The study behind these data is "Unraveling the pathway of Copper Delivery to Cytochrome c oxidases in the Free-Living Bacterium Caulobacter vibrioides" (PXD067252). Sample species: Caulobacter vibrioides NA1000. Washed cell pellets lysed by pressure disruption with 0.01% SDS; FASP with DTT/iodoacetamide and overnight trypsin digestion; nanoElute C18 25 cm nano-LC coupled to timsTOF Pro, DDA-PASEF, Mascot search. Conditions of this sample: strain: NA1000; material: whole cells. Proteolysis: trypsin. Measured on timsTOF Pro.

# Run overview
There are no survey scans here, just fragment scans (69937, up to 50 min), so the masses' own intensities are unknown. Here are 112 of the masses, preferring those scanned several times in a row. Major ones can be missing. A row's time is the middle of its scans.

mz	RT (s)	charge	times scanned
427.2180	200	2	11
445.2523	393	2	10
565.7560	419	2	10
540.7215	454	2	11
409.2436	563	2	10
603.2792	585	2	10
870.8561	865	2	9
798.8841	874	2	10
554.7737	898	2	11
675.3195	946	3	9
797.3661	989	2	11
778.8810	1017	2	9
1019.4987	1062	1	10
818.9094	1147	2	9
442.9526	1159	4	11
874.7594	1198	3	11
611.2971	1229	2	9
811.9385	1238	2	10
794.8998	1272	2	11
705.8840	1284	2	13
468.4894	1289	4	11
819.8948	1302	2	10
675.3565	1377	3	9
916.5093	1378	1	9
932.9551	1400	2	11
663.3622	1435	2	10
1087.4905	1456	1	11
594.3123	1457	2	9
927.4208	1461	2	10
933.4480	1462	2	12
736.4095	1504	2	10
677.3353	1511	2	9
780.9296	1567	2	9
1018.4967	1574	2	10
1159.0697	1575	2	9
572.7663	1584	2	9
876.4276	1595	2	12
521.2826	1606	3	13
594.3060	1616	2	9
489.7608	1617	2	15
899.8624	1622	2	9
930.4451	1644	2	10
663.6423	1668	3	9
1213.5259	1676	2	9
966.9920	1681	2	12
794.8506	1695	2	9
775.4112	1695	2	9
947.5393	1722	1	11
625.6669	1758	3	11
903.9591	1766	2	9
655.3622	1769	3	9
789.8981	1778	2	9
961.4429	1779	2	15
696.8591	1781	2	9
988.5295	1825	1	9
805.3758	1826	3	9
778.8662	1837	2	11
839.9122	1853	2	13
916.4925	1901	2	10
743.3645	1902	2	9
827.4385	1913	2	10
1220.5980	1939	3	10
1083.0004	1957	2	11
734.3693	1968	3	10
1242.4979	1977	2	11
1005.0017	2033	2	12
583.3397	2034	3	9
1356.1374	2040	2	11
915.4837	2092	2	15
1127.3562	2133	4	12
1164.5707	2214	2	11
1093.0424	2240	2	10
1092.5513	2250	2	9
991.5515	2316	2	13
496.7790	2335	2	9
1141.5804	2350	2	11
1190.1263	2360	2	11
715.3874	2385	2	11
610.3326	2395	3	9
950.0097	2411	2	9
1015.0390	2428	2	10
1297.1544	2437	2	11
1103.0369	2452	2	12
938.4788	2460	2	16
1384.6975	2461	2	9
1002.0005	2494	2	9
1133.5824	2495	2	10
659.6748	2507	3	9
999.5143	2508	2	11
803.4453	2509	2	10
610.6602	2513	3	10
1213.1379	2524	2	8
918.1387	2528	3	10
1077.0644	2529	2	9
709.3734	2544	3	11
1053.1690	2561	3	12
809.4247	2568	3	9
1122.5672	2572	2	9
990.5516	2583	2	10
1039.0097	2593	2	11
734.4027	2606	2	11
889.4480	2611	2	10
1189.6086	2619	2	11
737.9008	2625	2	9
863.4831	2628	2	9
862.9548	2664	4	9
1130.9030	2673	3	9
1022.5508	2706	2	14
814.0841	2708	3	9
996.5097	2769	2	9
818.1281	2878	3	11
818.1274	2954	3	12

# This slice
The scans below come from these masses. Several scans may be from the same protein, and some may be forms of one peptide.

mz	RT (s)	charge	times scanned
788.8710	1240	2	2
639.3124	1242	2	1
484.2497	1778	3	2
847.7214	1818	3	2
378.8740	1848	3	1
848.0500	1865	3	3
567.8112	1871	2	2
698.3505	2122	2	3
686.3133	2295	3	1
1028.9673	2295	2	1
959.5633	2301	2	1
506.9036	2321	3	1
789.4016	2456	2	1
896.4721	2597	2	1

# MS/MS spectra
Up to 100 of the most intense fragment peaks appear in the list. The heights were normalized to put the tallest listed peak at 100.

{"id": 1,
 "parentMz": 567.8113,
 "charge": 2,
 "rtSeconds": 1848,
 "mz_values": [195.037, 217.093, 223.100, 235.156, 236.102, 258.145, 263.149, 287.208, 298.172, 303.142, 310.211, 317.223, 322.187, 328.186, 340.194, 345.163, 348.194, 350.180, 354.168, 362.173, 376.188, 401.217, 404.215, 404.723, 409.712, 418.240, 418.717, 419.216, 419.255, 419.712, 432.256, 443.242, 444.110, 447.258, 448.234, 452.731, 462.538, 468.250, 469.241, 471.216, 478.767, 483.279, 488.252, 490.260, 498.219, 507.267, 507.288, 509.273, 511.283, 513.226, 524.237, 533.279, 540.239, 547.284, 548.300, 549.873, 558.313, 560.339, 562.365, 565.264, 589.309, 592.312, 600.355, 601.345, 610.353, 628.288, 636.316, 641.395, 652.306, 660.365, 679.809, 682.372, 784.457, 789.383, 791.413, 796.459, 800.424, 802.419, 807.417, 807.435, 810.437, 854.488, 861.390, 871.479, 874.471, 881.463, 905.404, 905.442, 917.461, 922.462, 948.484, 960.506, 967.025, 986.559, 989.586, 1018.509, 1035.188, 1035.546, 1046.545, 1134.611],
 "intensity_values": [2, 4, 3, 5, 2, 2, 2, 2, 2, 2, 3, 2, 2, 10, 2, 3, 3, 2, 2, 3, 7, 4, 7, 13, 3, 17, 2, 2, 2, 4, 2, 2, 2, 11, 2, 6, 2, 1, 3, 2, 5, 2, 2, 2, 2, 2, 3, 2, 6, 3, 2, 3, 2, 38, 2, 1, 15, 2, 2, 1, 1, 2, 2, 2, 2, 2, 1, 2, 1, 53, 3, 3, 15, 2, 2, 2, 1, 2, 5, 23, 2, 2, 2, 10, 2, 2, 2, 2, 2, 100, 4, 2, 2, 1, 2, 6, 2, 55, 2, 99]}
Annotated peaks: 258.145 = int(EK) | 328.186 = b_3 | 376.188 = int(LDF) | 401.217 = y_3-NH3 | 418.240 = y_3 | 452.731 = y_7-H2O^2 | 509.273 = y_8-H2O^2 | 547.284 = y_4 | 660.365 = y_5 | 807.435 = y_6 | 905.442 = y_7-NH3 | 922.462 = y_7 | 960.506 = b_8 | 1018.509 = y_8-NH3 | 1035.546 = y_8 | 1134.611 = precursor
Candidate: VLDFIEKDR [0.99]
Protein: 3-methylmercaptopropionyl-CoA ligase (CCNA_01017, A0A0H3C6Y6)

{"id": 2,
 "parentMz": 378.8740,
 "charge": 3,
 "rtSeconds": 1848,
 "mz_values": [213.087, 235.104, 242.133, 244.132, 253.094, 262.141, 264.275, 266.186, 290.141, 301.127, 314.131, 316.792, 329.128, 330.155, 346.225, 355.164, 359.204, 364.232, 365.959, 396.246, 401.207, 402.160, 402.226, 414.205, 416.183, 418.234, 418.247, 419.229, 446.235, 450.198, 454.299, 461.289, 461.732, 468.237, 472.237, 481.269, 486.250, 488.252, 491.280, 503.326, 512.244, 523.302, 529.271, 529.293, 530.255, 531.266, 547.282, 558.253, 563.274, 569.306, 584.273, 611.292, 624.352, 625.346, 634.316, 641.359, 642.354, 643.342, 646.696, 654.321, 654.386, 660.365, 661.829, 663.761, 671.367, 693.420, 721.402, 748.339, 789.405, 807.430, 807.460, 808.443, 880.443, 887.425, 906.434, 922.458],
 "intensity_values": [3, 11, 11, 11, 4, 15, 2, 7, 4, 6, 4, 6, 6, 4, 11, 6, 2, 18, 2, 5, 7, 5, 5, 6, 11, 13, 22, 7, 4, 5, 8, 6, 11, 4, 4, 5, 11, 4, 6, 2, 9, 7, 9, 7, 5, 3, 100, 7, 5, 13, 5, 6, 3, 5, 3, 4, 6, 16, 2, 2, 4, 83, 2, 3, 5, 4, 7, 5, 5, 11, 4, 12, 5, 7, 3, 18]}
Same neutral mass as scan 1, in a different charge state and at about the same time. The peaks in common include scan 1's y_3, y_4, y_5, y_6 and y_7.
Annotated peaks: 290.141 = y_2 | 401.207 = y_3-NH3 | 418.234 = y_3 | 461.732 = y_7^2 | 472.237 = b_8-NH3^2 | 486.250 = int(IEKD) | 529.271 = y_4-H2O | 530.255 = y_4-NH3 | 547.282 = y_4 | 642.354 = y_5-H2O | 643.342 = y_5-NH3 | 660.365 = y_5 | 807.430 = y_6 | 922.458 = y_7
Candidate: VLDFIEKDR [0.90]
Protein: 3-methylmercaptopropionyl-CoA ligase (CCNA_01017, A0A0H3C6Y6)

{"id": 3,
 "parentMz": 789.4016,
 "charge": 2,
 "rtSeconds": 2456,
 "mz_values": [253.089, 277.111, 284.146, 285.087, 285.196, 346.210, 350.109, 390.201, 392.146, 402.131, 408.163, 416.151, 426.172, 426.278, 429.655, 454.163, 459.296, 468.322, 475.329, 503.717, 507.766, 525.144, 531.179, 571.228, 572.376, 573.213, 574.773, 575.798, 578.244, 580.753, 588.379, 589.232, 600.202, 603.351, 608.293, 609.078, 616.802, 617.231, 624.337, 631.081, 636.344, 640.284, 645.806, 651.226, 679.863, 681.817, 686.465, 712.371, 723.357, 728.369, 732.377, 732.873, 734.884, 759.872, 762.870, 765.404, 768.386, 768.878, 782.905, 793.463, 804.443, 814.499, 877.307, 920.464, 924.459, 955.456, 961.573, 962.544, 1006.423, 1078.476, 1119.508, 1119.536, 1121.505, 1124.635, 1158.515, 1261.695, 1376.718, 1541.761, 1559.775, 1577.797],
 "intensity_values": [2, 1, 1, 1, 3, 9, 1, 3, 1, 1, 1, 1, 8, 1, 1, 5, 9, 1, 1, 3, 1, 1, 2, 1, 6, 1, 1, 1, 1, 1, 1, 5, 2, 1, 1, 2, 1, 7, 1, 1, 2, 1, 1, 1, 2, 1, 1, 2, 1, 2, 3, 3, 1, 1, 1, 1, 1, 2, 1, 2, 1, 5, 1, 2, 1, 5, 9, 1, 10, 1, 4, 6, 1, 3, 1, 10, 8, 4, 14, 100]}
Annotated peaks: 346.210 = y_4 | 390.201 = int(FEL) | 426.172 = a_4 | 454.163 = b_4 | 459.296 = y_5 | 503.717 = b_8^2 | 572.376 = y_6 | 589.232 = a_5 | 600.202 = b_5-NH3 | 608.293 = b_10-NH3^2 | 616.802 = b_10^2 | 617.231 = b_5 | 679.863 = y_12-H2O^2 | 732.377 = y_13^2 | 732.873 = y_13^2 iso1 | 814.499 = y_8 | 961.573 = y_9 | 1006.423 = b_8 | 1119.508 = b_9 | 1124.635 = y_10 | 1261.695 = y_11 | 1376.718 = y_12 | 1577.797 = precursor
Candidate: NSDHYFELLLGAAK [0.99]
Protein: 3-methylmercaptopropionyl-CoA ligase (CCNA_01017, A0A0H3C6Y6)

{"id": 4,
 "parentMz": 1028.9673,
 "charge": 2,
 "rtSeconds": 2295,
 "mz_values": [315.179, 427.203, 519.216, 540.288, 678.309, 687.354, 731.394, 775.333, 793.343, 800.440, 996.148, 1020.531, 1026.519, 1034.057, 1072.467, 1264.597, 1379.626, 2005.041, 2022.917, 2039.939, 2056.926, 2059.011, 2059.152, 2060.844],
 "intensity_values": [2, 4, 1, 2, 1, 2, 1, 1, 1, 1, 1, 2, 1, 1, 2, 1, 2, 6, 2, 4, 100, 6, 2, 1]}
Annotated peaks: 427.203 = y_3 | 540.288 = y_4 | 678.309 = b_7 | 687.354 = y_5 | 775.333 = b_8-H2O | 793.343 = b_8 | 800.440 = y_6 | 1020.531 = y_8 | 1264.597 = y_10 | 1379.626 = y_11 | 2056.926 = precursor
Candidate: TGDAGYLDEDGYLFIHDR [0.90]
Protein: 3-methylmercaptopropionyl-CoA ligase (CCNA_01017, A0A0H3C6Y6)

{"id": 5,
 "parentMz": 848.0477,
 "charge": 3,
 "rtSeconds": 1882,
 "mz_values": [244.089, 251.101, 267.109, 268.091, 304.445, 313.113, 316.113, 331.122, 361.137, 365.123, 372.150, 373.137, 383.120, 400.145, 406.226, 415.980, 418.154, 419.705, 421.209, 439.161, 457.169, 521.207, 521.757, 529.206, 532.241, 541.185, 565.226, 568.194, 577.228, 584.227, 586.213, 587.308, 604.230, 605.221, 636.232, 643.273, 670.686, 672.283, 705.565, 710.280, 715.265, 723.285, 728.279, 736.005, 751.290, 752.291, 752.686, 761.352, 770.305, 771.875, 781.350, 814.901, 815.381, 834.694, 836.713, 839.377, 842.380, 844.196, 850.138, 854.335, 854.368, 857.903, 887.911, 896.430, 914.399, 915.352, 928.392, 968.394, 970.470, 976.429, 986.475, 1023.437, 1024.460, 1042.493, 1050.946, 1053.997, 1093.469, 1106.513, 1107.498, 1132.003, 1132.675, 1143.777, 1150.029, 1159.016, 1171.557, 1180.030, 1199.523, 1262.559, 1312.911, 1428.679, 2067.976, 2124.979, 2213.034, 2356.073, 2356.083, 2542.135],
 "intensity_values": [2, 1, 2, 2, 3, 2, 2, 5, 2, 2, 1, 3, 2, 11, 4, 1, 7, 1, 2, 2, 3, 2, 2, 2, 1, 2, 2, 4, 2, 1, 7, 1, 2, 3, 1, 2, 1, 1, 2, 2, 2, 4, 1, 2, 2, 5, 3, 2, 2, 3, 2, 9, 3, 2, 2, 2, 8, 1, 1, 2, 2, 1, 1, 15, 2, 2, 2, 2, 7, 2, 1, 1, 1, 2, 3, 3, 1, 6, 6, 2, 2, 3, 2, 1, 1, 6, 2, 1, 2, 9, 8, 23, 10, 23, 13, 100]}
Annotated peaks: 244.089 = b_3 | 313.113 = b_4-H2O | 331.122 = b_4 | 361.137 = int(EGSS) | 400.145 = b_5-H2O | 406.226 = y_4 | 418.154 = b_5 | 457.169 = b_6-H2O | 521.757 = y_10^2 | 586.213 = b_7-H2O | 604.230 = b_7 | 751.290 = b_8 | 814.901 = y_16^2 | 842.380 = precursor-NH3^3 | 887.911 = y_17-NH3^2 | 896.430 = y_17^2 | 1024.460 = y_10-H2O | 1042.493 = y_10 | 1053.997 = y_20-H2O^2 | 1106.513 = y_21^2 | 1150.029 = y_22^2 | 1428.679 = y_14 | 2067.976 = y_19 | 2124.979 = y_20 | 2356.073 = y_23 | 2542.135 = precursor
Candidate: GEGSSGEFYSIAVTN(+0.98)GHQQADTGTK [0.85]
Protein: ABC transporter-associated protein SufB (sufB, A0A0H3C9H3)

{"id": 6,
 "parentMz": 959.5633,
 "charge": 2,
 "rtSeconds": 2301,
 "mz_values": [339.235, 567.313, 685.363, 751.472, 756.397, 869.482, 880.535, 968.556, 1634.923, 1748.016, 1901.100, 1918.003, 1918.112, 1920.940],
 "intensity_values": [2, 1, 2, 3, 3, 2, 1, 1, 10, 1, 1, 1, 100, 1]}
Annotated peaks: 685.363 = y_7 | 751.472 = b_7 | 756.397 = y_8 | 869.482 = y_9 | 968.556 = y_10 | 1634.923 = y_16 | 1748.016 = y_17 | 1918.112 = precursor
Candidate: LGIPLKEQAVLAGVEGAPR [0.90]
Protein: ABC transporter-associated protein SufB (sufB, A0A0H3C9H3)

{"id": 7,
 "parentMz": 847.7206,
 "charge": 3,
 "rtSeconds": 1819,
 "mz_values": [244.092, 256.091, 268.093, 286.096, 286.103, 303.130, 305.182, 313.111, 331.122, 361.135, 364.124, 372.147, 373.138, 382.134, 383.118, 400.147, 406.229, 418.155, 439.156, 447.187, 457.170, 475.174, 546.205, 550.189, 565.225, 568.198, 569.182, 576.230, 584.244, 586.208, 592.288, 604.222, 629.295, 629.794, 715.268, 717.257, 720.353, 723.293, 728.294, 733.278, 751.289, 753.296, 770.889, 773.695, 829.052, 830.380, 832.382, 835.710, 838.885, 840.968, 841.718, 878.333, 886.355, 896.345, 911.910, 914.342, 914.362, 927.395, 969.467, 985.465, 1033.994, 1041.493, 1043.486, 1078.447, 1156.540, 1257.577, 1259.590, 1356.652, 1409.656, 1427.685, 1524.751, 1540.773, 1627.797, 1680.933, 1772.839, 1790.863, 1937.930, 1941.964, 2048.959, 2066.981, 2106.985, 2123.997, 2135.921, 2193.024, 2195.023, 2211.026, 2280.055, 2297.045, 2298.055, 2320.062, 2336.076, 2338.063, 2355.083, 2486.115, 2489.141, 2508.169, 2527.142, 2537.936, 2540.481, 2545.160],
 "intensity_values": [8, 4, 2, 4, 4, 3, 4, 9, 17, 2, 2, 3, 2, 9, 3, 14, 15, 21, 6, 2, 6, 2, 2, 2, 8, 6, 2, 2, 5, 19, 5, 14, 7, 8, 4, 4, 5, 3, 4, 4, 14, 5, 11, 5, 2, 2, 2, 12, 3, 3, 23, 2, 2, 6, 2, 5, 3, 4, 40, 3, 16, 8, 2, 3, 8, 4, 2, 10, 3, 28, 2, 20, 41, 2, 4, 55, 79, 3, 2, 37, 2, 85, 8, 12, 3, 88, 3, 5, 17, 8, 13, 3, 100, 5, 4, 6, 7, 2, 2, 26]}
Relative to scan 5, this peptide measures about 0.98 Da lighter. The peaks in common include scan 5's b_3, b_4, b_5, b_7, b_8 and y_4. Moved by the same mass: that scan's y_14 to 1427.685, y_19 to 2066.981, y_20 to 2123.997, y_23 to 2355.083.
Annotated peaks: 244.092 = b_3 | 303.130 = a_4 | 305.182 = y_3 | 313.111 = b_4-H2O | 331.122 = b_4 | 361.135 = int(EGSS) | 400.147 = b_5-H2O | 406.229 = y_4 | 418.155 = b_5 | 457.170 = b_6-H2O | 475.174 = b_6 | 586.208 = b_7-H2O | 592.288 = y_6 | 604.222 = b_7 | 629.295 = y_12^2 | 629.794 = y_12^2 iso1 | 720.353 = y_7 | 723.293 = a_8 | 733.278 = b_8-H2O | 751.289 = b_8 | 770.889 = y_15^2 | 841.718 = precursor-H2O^3 | 886.355 = a_9 | 896.345 = b_9-H2O | 914.362 = b_9 | 969.467 = y_18^2 | 985.465 = y_9 | 1033.994 = y_19^2 | 1156.540 = y_11 | 1257.577 = y_12 | 1356.652 = y_13 | 1409.656 = y_14-H2O | 1427.685 = y_14 | 1540.773 = y_15 | 1627.797 = y_16 | 1772.839 = y_17-H2O | 1790.863 = y_17 | 1937.930 = y_18 | 2048.959 = y_19-H2O | 2066.981 = y_19 | 2106.985 = y_20-NH3 | 2123.997 = y_20 | 2135.921 = b_21 | 2193.024 = y_21-H2O | 2211.026 = y_21 | 2280.055 = y_22-H2O | 2298.055 = y_22 | 2338.063 = y_23-NH3 | 2355.083 = y_23
Candidate: GEGSSGEFYSIAVTNGHQQADTGTK [0.99]
Protein: ABC transporter-associated protein SufB (sufB, A0A0H3C9H3)

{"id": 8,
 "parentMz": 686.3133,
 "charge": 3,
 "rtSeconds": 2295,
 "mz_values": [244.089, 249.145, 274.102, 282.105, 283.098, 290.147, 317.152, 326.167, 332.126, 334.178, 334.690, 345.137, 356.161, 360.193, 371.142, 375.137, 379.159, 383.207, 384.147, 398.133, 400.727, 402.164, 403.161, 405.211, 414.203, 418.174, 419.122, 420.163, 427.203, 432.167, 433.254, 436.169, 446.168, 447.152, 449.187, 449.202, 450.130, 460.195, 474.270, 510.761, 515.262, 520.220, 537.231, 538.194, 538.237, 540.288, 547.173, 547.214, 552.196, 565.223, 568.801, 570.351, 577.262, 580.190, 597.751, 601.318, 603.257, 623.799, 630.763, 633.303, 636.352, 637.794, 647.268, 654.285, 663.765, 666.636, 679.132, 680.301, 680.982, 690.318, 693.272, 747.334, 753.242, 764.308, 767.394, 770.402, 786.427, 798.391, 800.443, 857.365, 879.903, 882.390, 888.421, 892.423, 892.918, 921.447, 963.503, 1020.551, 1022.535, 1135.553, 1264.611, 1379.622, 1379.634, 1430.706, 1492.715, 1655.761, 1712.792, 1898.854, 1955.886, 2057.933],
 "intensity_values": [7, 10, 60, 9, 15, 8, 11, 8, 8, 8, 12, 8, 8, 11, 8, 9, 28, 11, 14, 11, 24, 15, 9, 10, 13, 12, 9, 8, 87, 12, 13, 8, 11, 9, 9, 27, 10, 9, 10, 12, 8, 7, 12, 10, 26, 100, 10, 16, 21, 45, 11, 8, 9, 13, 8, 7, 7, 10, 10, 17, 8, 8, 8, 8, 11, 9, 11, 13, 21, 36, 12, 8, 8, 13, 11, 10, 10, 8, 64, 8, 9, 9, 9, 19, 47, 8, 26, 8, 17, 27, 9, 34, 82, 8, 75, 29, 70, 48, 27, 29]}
Same neutral mass as scan 4, in a different charge state and at about the same time. Shared peaks include scan 4's y_3, y_4, y_6, y_10 and y_11.
Annotated peaks: 274.102 = b_3 | 290.147 = y_2 | 334.178 = int(GYL) | 345.137 = b_4 | 384.147 = b_5-H2O | 400.727 = y_6^2 | 402.164 = b_5 | 405.211 = int(AGYL) | 427.203 = y_3 | 449.202 = int(GYLD) | 510.761 = y_8^2 | 537.231 = a_6 | 540.288 = y_4 | 547.214 = b_6-H2O | 565.223 = b_6 | 623.799 = y_10-H2O^2 | 680.301 = precursor-H2O^3 | 690.318 = y_11^2 | 800.443 = y_6 | 892.423 = y_15^2 | 963.503 = y_7 | 1135.553 = y_9 | 1264.611 = y_10 | 1379.622 = y_11 | 1492.715 = y_12 | 1655.761 = y_13 | 1712.792 = y_14 | 1898.854 = y_16 | 1955.886 = y_17
Candidate: TGDAGYLDEDGYLFIHDR [0.99]
Protein: 3-methylmercaptopropionyl-CoA ligase (CCNA_01017, A0A0H3C6Y6)

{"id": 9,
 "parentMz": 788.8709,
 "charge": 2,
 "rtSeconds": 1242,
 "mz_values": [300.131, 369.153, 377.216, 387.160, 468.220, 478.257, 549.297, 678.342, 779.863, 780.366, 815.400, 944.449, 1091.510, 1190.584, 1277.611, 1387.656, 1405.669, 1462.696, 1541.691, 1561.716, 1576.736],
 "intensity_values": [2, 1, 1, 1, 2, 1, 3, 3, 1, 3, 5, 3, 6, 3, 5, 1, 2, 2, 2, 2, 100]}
Annotated peaks: 300.131 = b_3 | 369.153 = b_4-H2O | 377.216 = y_3 | 387.160 = b_4 | 468.220 = b_5-H2O | 478.257 = y_4 | 549.297 = y_5 | 678.342 = y_6 | 779.863 = precursor-H2O^2 | 780.366 = precursor-NH3^2 | 815.400 = y_7 | 944.449 = y_8 | 1091.510 = y_9 | 1190.584 = y_10 | 1277.611 = y_11 | 1387.656 = y_12-H2O | 1405.669 = y_12 | 1462.696 = y_13 | 1576.736 = precursor
Candidate: NGQSVFEHEATTTR [0.99]
Protein: ABC transporter-associated protein SufB (sufB, A0A0H3C9H3)

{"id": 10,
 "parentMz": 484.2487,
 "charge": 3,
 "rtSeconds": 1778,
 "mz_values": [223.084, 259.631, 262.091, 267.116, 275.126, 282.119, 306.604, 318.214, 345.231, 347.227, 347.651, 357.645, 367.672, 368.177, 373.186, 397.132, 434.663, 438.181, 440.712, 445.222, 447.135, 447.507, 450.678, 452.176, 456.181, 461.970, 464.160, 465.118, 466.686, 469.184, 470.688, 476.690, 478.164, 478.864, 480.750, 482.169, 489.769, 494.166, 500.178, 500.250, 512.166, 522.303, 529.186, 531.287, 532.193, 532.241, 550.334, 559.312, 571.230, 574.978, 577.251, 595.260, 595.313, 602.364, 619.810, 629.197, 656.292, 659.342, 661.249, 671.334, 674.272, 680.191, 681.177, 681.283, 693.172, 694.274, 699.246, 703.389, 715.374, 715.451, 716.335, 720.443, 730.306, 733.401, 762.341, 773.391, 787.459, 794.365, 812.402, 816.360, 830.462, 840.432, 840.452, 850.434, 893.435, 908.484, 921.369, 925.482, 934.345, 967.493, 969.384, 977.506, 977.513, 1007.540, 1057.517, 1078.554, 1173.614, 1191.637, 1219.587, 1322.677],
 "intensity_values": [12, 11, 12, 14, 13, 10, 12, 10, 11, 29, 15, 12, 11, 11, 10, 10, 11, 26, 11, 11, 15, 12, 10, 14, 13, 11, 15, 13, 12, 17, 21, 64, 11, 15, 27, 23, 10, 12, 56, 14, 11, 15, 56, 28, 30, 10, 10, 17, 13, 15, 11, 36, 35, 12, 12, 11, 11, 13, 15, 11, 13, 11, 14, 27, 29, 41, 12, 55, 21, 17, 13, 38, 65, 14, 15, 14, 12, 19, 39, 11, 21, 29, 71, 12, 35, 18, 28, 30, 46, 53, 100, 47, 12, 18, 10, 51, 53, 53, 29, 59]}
Annotated peaks: 373.186 = b_4 | 703.389 = y_6 | 840.452 = y_7 | 977.513 = y_8 | 1078.554 = y_9 | 1191.637 = y_10 | 1322.677 = y_11
Candidate: GAMLTHHNLLGMR [0.90]
Protein: 3-methylmercaptopropionyl-CoA ligase (CCNA_01017, A0A0H3C6Y6)

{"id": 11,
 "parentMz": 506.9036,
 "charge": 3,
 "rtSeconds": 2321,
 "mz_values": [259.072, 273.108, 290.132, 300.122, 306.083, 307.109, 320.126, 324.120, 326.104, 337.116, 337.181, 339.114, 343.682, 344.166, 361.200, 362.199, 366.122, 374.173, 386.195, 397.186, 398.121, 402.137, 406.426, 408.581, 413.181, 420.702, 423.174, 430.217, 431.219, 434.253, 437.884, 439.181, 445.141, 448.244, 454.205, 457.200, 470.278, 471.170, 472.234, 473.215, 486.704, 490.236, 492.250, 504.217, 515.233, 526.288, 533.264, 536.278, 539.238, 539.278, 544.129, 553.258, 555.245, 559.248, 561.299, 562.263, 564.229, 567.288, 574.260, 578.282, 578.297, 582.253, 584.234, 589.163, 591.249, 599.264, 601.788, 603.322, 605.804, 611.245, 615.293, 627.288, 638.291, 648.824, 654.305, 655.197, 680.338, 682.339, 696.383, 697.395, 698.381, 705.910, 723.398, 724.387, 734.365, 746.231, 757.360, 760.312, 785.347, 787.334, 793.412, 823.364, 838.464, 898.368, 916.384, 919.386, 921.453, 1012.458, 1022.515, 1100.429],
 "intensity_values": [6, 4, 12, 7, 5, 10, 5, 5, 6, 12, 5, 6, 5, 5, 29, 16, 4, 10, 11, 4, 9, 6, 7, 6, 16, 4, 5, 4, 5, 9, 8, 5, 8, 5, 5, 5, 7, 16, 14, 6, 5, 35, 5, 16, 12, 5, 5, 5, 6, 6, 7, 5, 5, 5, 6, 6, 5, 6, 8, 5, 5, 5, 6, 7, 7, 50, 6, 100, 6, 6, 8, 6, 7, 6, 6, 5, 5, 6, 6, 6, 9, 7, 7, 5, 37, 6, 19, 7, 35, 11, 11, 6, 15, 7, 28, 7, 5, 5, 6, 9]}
Annotated peaks: 344.166 = y_2-NH3 | 361.200 = y_2 | 374.173 = int(MLE) | 413.181 = int(PEW) | 471.170 = int(DEPE) | 472.234 = y_3-H2O | 473.215 = y_3-NH3 | 490.236 = y_3 | 515.233 = b_8^2 | 599.264 = b_5 | 603.322 = y_4 | 638.291 = y_9^2 | 734.365 = y_5 | 785.347 = b_6 | 898.368 = b_7-H2O | 916.384 = b_7 | 1012.458 = b_8-NH3
Candidate: KDEPEWMLEWR [0.99]
Protein: ABC transporter-associated protein SufB (sufB, A0A0H3C9H3)

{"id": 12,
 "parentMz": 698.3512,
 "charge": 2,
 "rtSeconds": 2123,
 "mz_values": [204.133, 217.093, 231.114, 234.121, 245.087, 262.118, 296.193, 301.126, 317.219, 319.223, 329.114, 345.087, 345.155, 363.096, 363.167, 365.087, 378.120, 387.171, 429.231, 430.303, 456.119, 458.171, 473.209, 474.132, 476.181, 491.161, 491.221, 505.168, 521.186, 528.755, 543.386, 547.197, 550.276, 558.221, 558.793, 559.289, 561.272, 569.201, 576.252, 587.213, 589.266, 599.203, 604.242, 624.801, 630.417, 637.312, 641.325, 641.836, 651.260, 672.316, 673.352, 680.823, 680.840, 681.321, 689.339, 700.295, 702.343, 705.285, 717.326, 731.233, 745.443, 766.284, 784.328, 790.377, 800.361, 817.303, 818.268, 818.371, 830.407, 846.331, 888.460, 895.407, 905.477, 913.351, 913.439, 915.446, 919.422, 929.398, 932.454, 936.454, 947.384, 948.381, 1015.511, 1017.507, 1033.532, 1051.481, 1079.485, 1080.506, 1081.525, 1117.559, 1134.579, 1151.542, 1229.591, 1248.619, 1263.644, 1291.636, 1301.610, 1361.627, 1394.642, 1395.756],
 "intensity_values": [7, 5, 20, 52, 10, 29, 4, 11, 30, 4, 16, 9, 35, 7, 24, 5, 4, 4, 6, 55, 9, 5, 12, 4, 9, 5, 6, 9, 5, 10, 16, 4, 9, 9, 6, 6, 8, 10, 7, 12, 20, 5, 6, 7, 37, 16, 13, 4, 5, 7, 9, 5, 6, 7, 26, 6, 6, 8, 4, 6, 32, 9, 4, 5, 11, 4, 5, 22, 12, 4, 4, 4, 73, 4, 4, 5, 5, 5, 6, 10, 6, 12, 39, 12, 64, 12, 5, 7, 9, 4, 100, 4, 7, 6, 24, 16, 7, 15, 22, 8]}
Annotated peaks: 204.133 = y_2 | 234.121 = a_2 | 262.118 = b_2 | 317.219 = y_3 | 345.087 = int(C(+57.02)DS-H2O) | 345.155 = b_3-H2O | 363.096 = int(C(+57.02)DS) | 363.167 = b_3 | 429.231 = int(DSLL) | 430.303 = y_4 | 473.209 = b_4-H2O | 476.181 = int(C(+57.02)DSL) | 491.221 = b_4 | 505.168 = int(TQC(+57.02)D) | 543.386 = y_5 | 558.793 = y_10-H2O^2 | 559.289 = y_10-NH3^2 | 630.417 = y_6 | 641.325 = y_11^2 | 651.260 = b_5 | 689.339 = precursor-H2O^2 | 745.443 = y_7 | 766.284 = b_6 | 888.460 = y_8-NH3 | 905.477 = y_8 | 948.381 = b_8-H2O | 1015.511 = y_9-H2O | 1033.532 = y_9 | 1051.481 = a_9 | 1079.485 = b_9 | 1117.559 = y_10-NH3 | 1134.579 = y_10 | 1263.644 = y_11-H2O
Candidate: NFTQC(+57.02)DSLLIGK [0.99]
Protein: ABC transporter-associated protein SufB (sufB, A0A0H3C9H3)

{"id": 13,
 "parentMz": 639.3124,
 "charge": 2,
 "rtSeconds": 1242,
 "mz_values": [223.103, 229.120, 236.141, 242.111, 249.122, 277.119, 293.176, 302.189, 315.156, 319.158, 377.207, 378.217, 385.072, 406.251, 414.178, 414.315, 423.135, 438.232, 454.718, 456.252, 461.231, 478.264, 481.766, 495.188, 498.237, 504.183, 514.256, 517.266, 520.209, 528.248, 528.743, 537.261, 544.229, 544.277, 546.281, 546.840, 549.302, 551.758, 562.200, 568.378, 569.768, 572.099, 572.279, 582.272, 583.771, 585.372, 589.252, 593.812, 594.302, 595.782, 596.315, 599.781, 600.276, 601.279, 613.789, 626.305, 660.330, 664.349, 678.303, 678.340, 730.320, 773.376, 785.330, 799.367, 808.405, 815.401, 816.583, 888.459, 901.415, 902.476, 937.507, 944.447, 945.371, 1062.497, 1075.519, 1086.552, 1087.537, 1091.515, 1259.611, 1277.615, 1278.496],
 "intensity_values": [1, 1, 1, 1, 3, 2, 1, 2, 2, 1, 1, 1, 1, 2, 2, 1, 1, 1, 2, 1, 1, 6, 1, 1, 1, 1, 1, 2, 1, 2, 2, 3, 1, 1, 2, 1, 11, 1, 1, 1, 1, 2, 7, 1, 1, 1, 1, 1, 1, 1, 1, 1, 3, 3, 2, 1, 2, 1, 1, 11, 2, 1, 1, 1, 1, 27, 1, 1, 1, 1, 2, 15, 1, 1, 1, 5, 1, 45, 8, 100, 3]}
Relative to scan 9, the neutral mass is about 299.12 Da lighter. Shared peaks include scan 9's y_3, y_4, y_5, y_6, y_7, y_8 and y_9.
Annotated peaks: 377.207 = y_3 | 414.178 = int(FEH) | 461.231 = y_4-NH3 | 478.264 = y_4 | 537.261 = y_9-H2O^2 | 549.302 = y_5 | 582.272 = b_5-H2O | 600.276 = b_5 | 660.330 = y_6-H2O | 678.340 = y_6 | 815.401 = y_7 | 901.415 = b_8 | 944.447 = y_8 | 1091.515 = y_9 | 1277.615 = precursor
Candidate: SVFEHEATTTR [0.99]
Protein: ABC transporter-associated protein SufB (sufB, A0A0H3C9H3)

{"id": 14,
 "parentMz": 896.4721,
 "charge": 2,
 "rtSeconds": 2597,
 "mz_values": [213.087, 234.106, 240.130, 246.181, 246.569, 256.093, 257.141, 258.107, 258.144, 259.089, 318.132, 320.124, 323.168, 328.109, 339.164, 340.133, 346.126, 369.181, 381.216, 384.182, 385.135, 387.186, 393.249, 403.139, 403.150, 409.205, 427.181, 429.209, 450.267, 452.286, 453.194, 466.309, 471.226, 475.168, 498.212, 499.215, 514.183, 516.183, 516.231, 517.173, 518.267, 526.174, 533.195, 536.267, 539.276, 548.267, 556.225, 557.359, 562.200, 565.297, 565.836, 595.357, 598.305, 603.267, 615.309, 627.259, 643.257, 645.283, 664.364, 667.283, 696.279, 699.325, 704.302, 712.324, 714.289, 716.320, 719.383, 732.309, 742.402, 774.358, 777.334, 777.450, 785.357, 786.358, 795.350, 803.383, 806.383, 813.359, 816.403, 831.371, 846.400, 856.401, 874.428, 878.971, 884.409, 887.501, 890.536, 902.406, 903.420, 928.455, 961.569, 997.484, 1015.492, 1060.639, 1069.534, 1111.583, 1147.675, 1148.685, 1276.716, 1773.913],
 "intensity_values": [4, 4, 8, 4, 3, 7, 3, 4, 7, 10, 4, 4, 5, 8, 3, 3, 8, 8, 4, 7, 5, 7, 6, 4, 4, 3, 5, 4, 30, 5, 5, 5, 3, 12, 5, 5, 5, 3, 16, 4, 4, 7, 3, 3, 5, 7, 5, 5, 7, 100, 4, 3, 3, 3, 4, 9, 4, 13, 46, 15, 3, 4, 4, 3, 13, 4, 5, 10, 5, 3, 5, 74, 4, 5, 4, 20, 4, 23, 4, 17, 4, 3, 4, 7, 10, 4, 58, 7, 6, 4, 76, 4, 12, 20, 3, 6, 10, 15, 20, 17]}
Annotated peaks: 246.181 = y_2 | 258.144 = b_3 | 320.124 = int(N(+0.98)GF) | 346.126 = int(SEE) | 387.186 = b_4 | 393.249 = y_3 | 450.267 = y_4 | 475.168 = int(SEEE) | 516.231 = b_5 | 548.267 = y_5-NH3 | 565.297 = y_5 | 627.259 = b_6-H2O | 664.364 = y_6 | 714.289 = b_7-H2O | 732.309 = b_7 | 777.450 = y_7 | 803.383 = a_8 | 813.359 = b_8-H2O | 831.371 = b_8 | 890.536 = y_8 | 902.406 = b_9 | 961.569 = y_9 | 997.484 = b_10-H2O | 1015.492 = b_10 | 1060.639 = y_10 | 1147.675 = y_11 | 1148.685 = y_11 iso1 | 1276.716 = y_12
Candidate: GLSEEESVALLVN(+0.98)GFVK [0.99]
Protein: ABC transporter-associated protein SufB (sufB, A0A0H3C9H3)

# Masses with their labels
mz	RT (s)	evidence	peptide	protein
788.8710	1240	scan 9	NGQSVFEHEATTTR	sufB
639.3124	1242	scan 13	SVFEHEATTTR	sufB
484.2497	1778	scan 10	GAMLTHHNLLGMR	3-methylmercaptopropionyl-CoA ligase (A0A0H3C6Y6)
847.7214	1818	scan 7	GEGSSGEFYSIAVTNGHQQADTGTK	sufB
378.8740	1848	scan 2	VLDFIEKDR	3-methylmercaptopropionyl-CoA ligase (A0A0H3C6Y6)
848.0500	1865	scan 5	GEGSSGEFYSIAVTN(+0.98)GHQQADTGTK	sufB
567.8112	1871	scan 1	VLDFIEKDR	3-methylmercaptopropionyl-CoA ligase (A0A0H3C6Y6)
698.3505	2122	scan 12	NFTQC(+57.02)DSLLIGK	sufB
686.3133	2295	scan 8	TGDAGYLDEDGYLFIHDR	3-methylmercaptopropionyl-CoA ligase (A0A0H3C6Y6)
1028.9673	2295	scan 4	TGDAGYLDEDGYLFIHDR	3-methylmercaptopropionyl-CoA ligase (A0A0H3C6Y6)
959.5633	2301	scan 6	LGIPLKEQAVLAGVEGAPR	sufB
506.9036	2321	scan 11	KDEPEWMLEWR	sufB
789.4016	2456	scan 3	NSDHYFELLLGAAK	3-methylmercaptopropionyl-CoA ligase (A0A0H3C6Y6)
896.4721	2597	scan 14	GLSEEESVALLVN(+0.98)GFVK	sufB

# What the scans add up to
- Scans 1, 2, 3, 4, 8 and 10: 4 peptides of 3-methylmercaptopropionyl-CoA ligase (CCNA_01017, A0A0H3C6Y6). These scans cover residues 70-83, 185-197, 252-260 and 403-420 of its 530 residues.
- Scans 5, 6, 7, 9, 11, 12, 13 and 14: 7 peptides of ABC transporter-associated protein SufB (sufB, A0A0H3C9H3). These scans cover residues 46-56, 113-131, 330-354, 395-406, 420-433 and 446-462 of its 489 residues.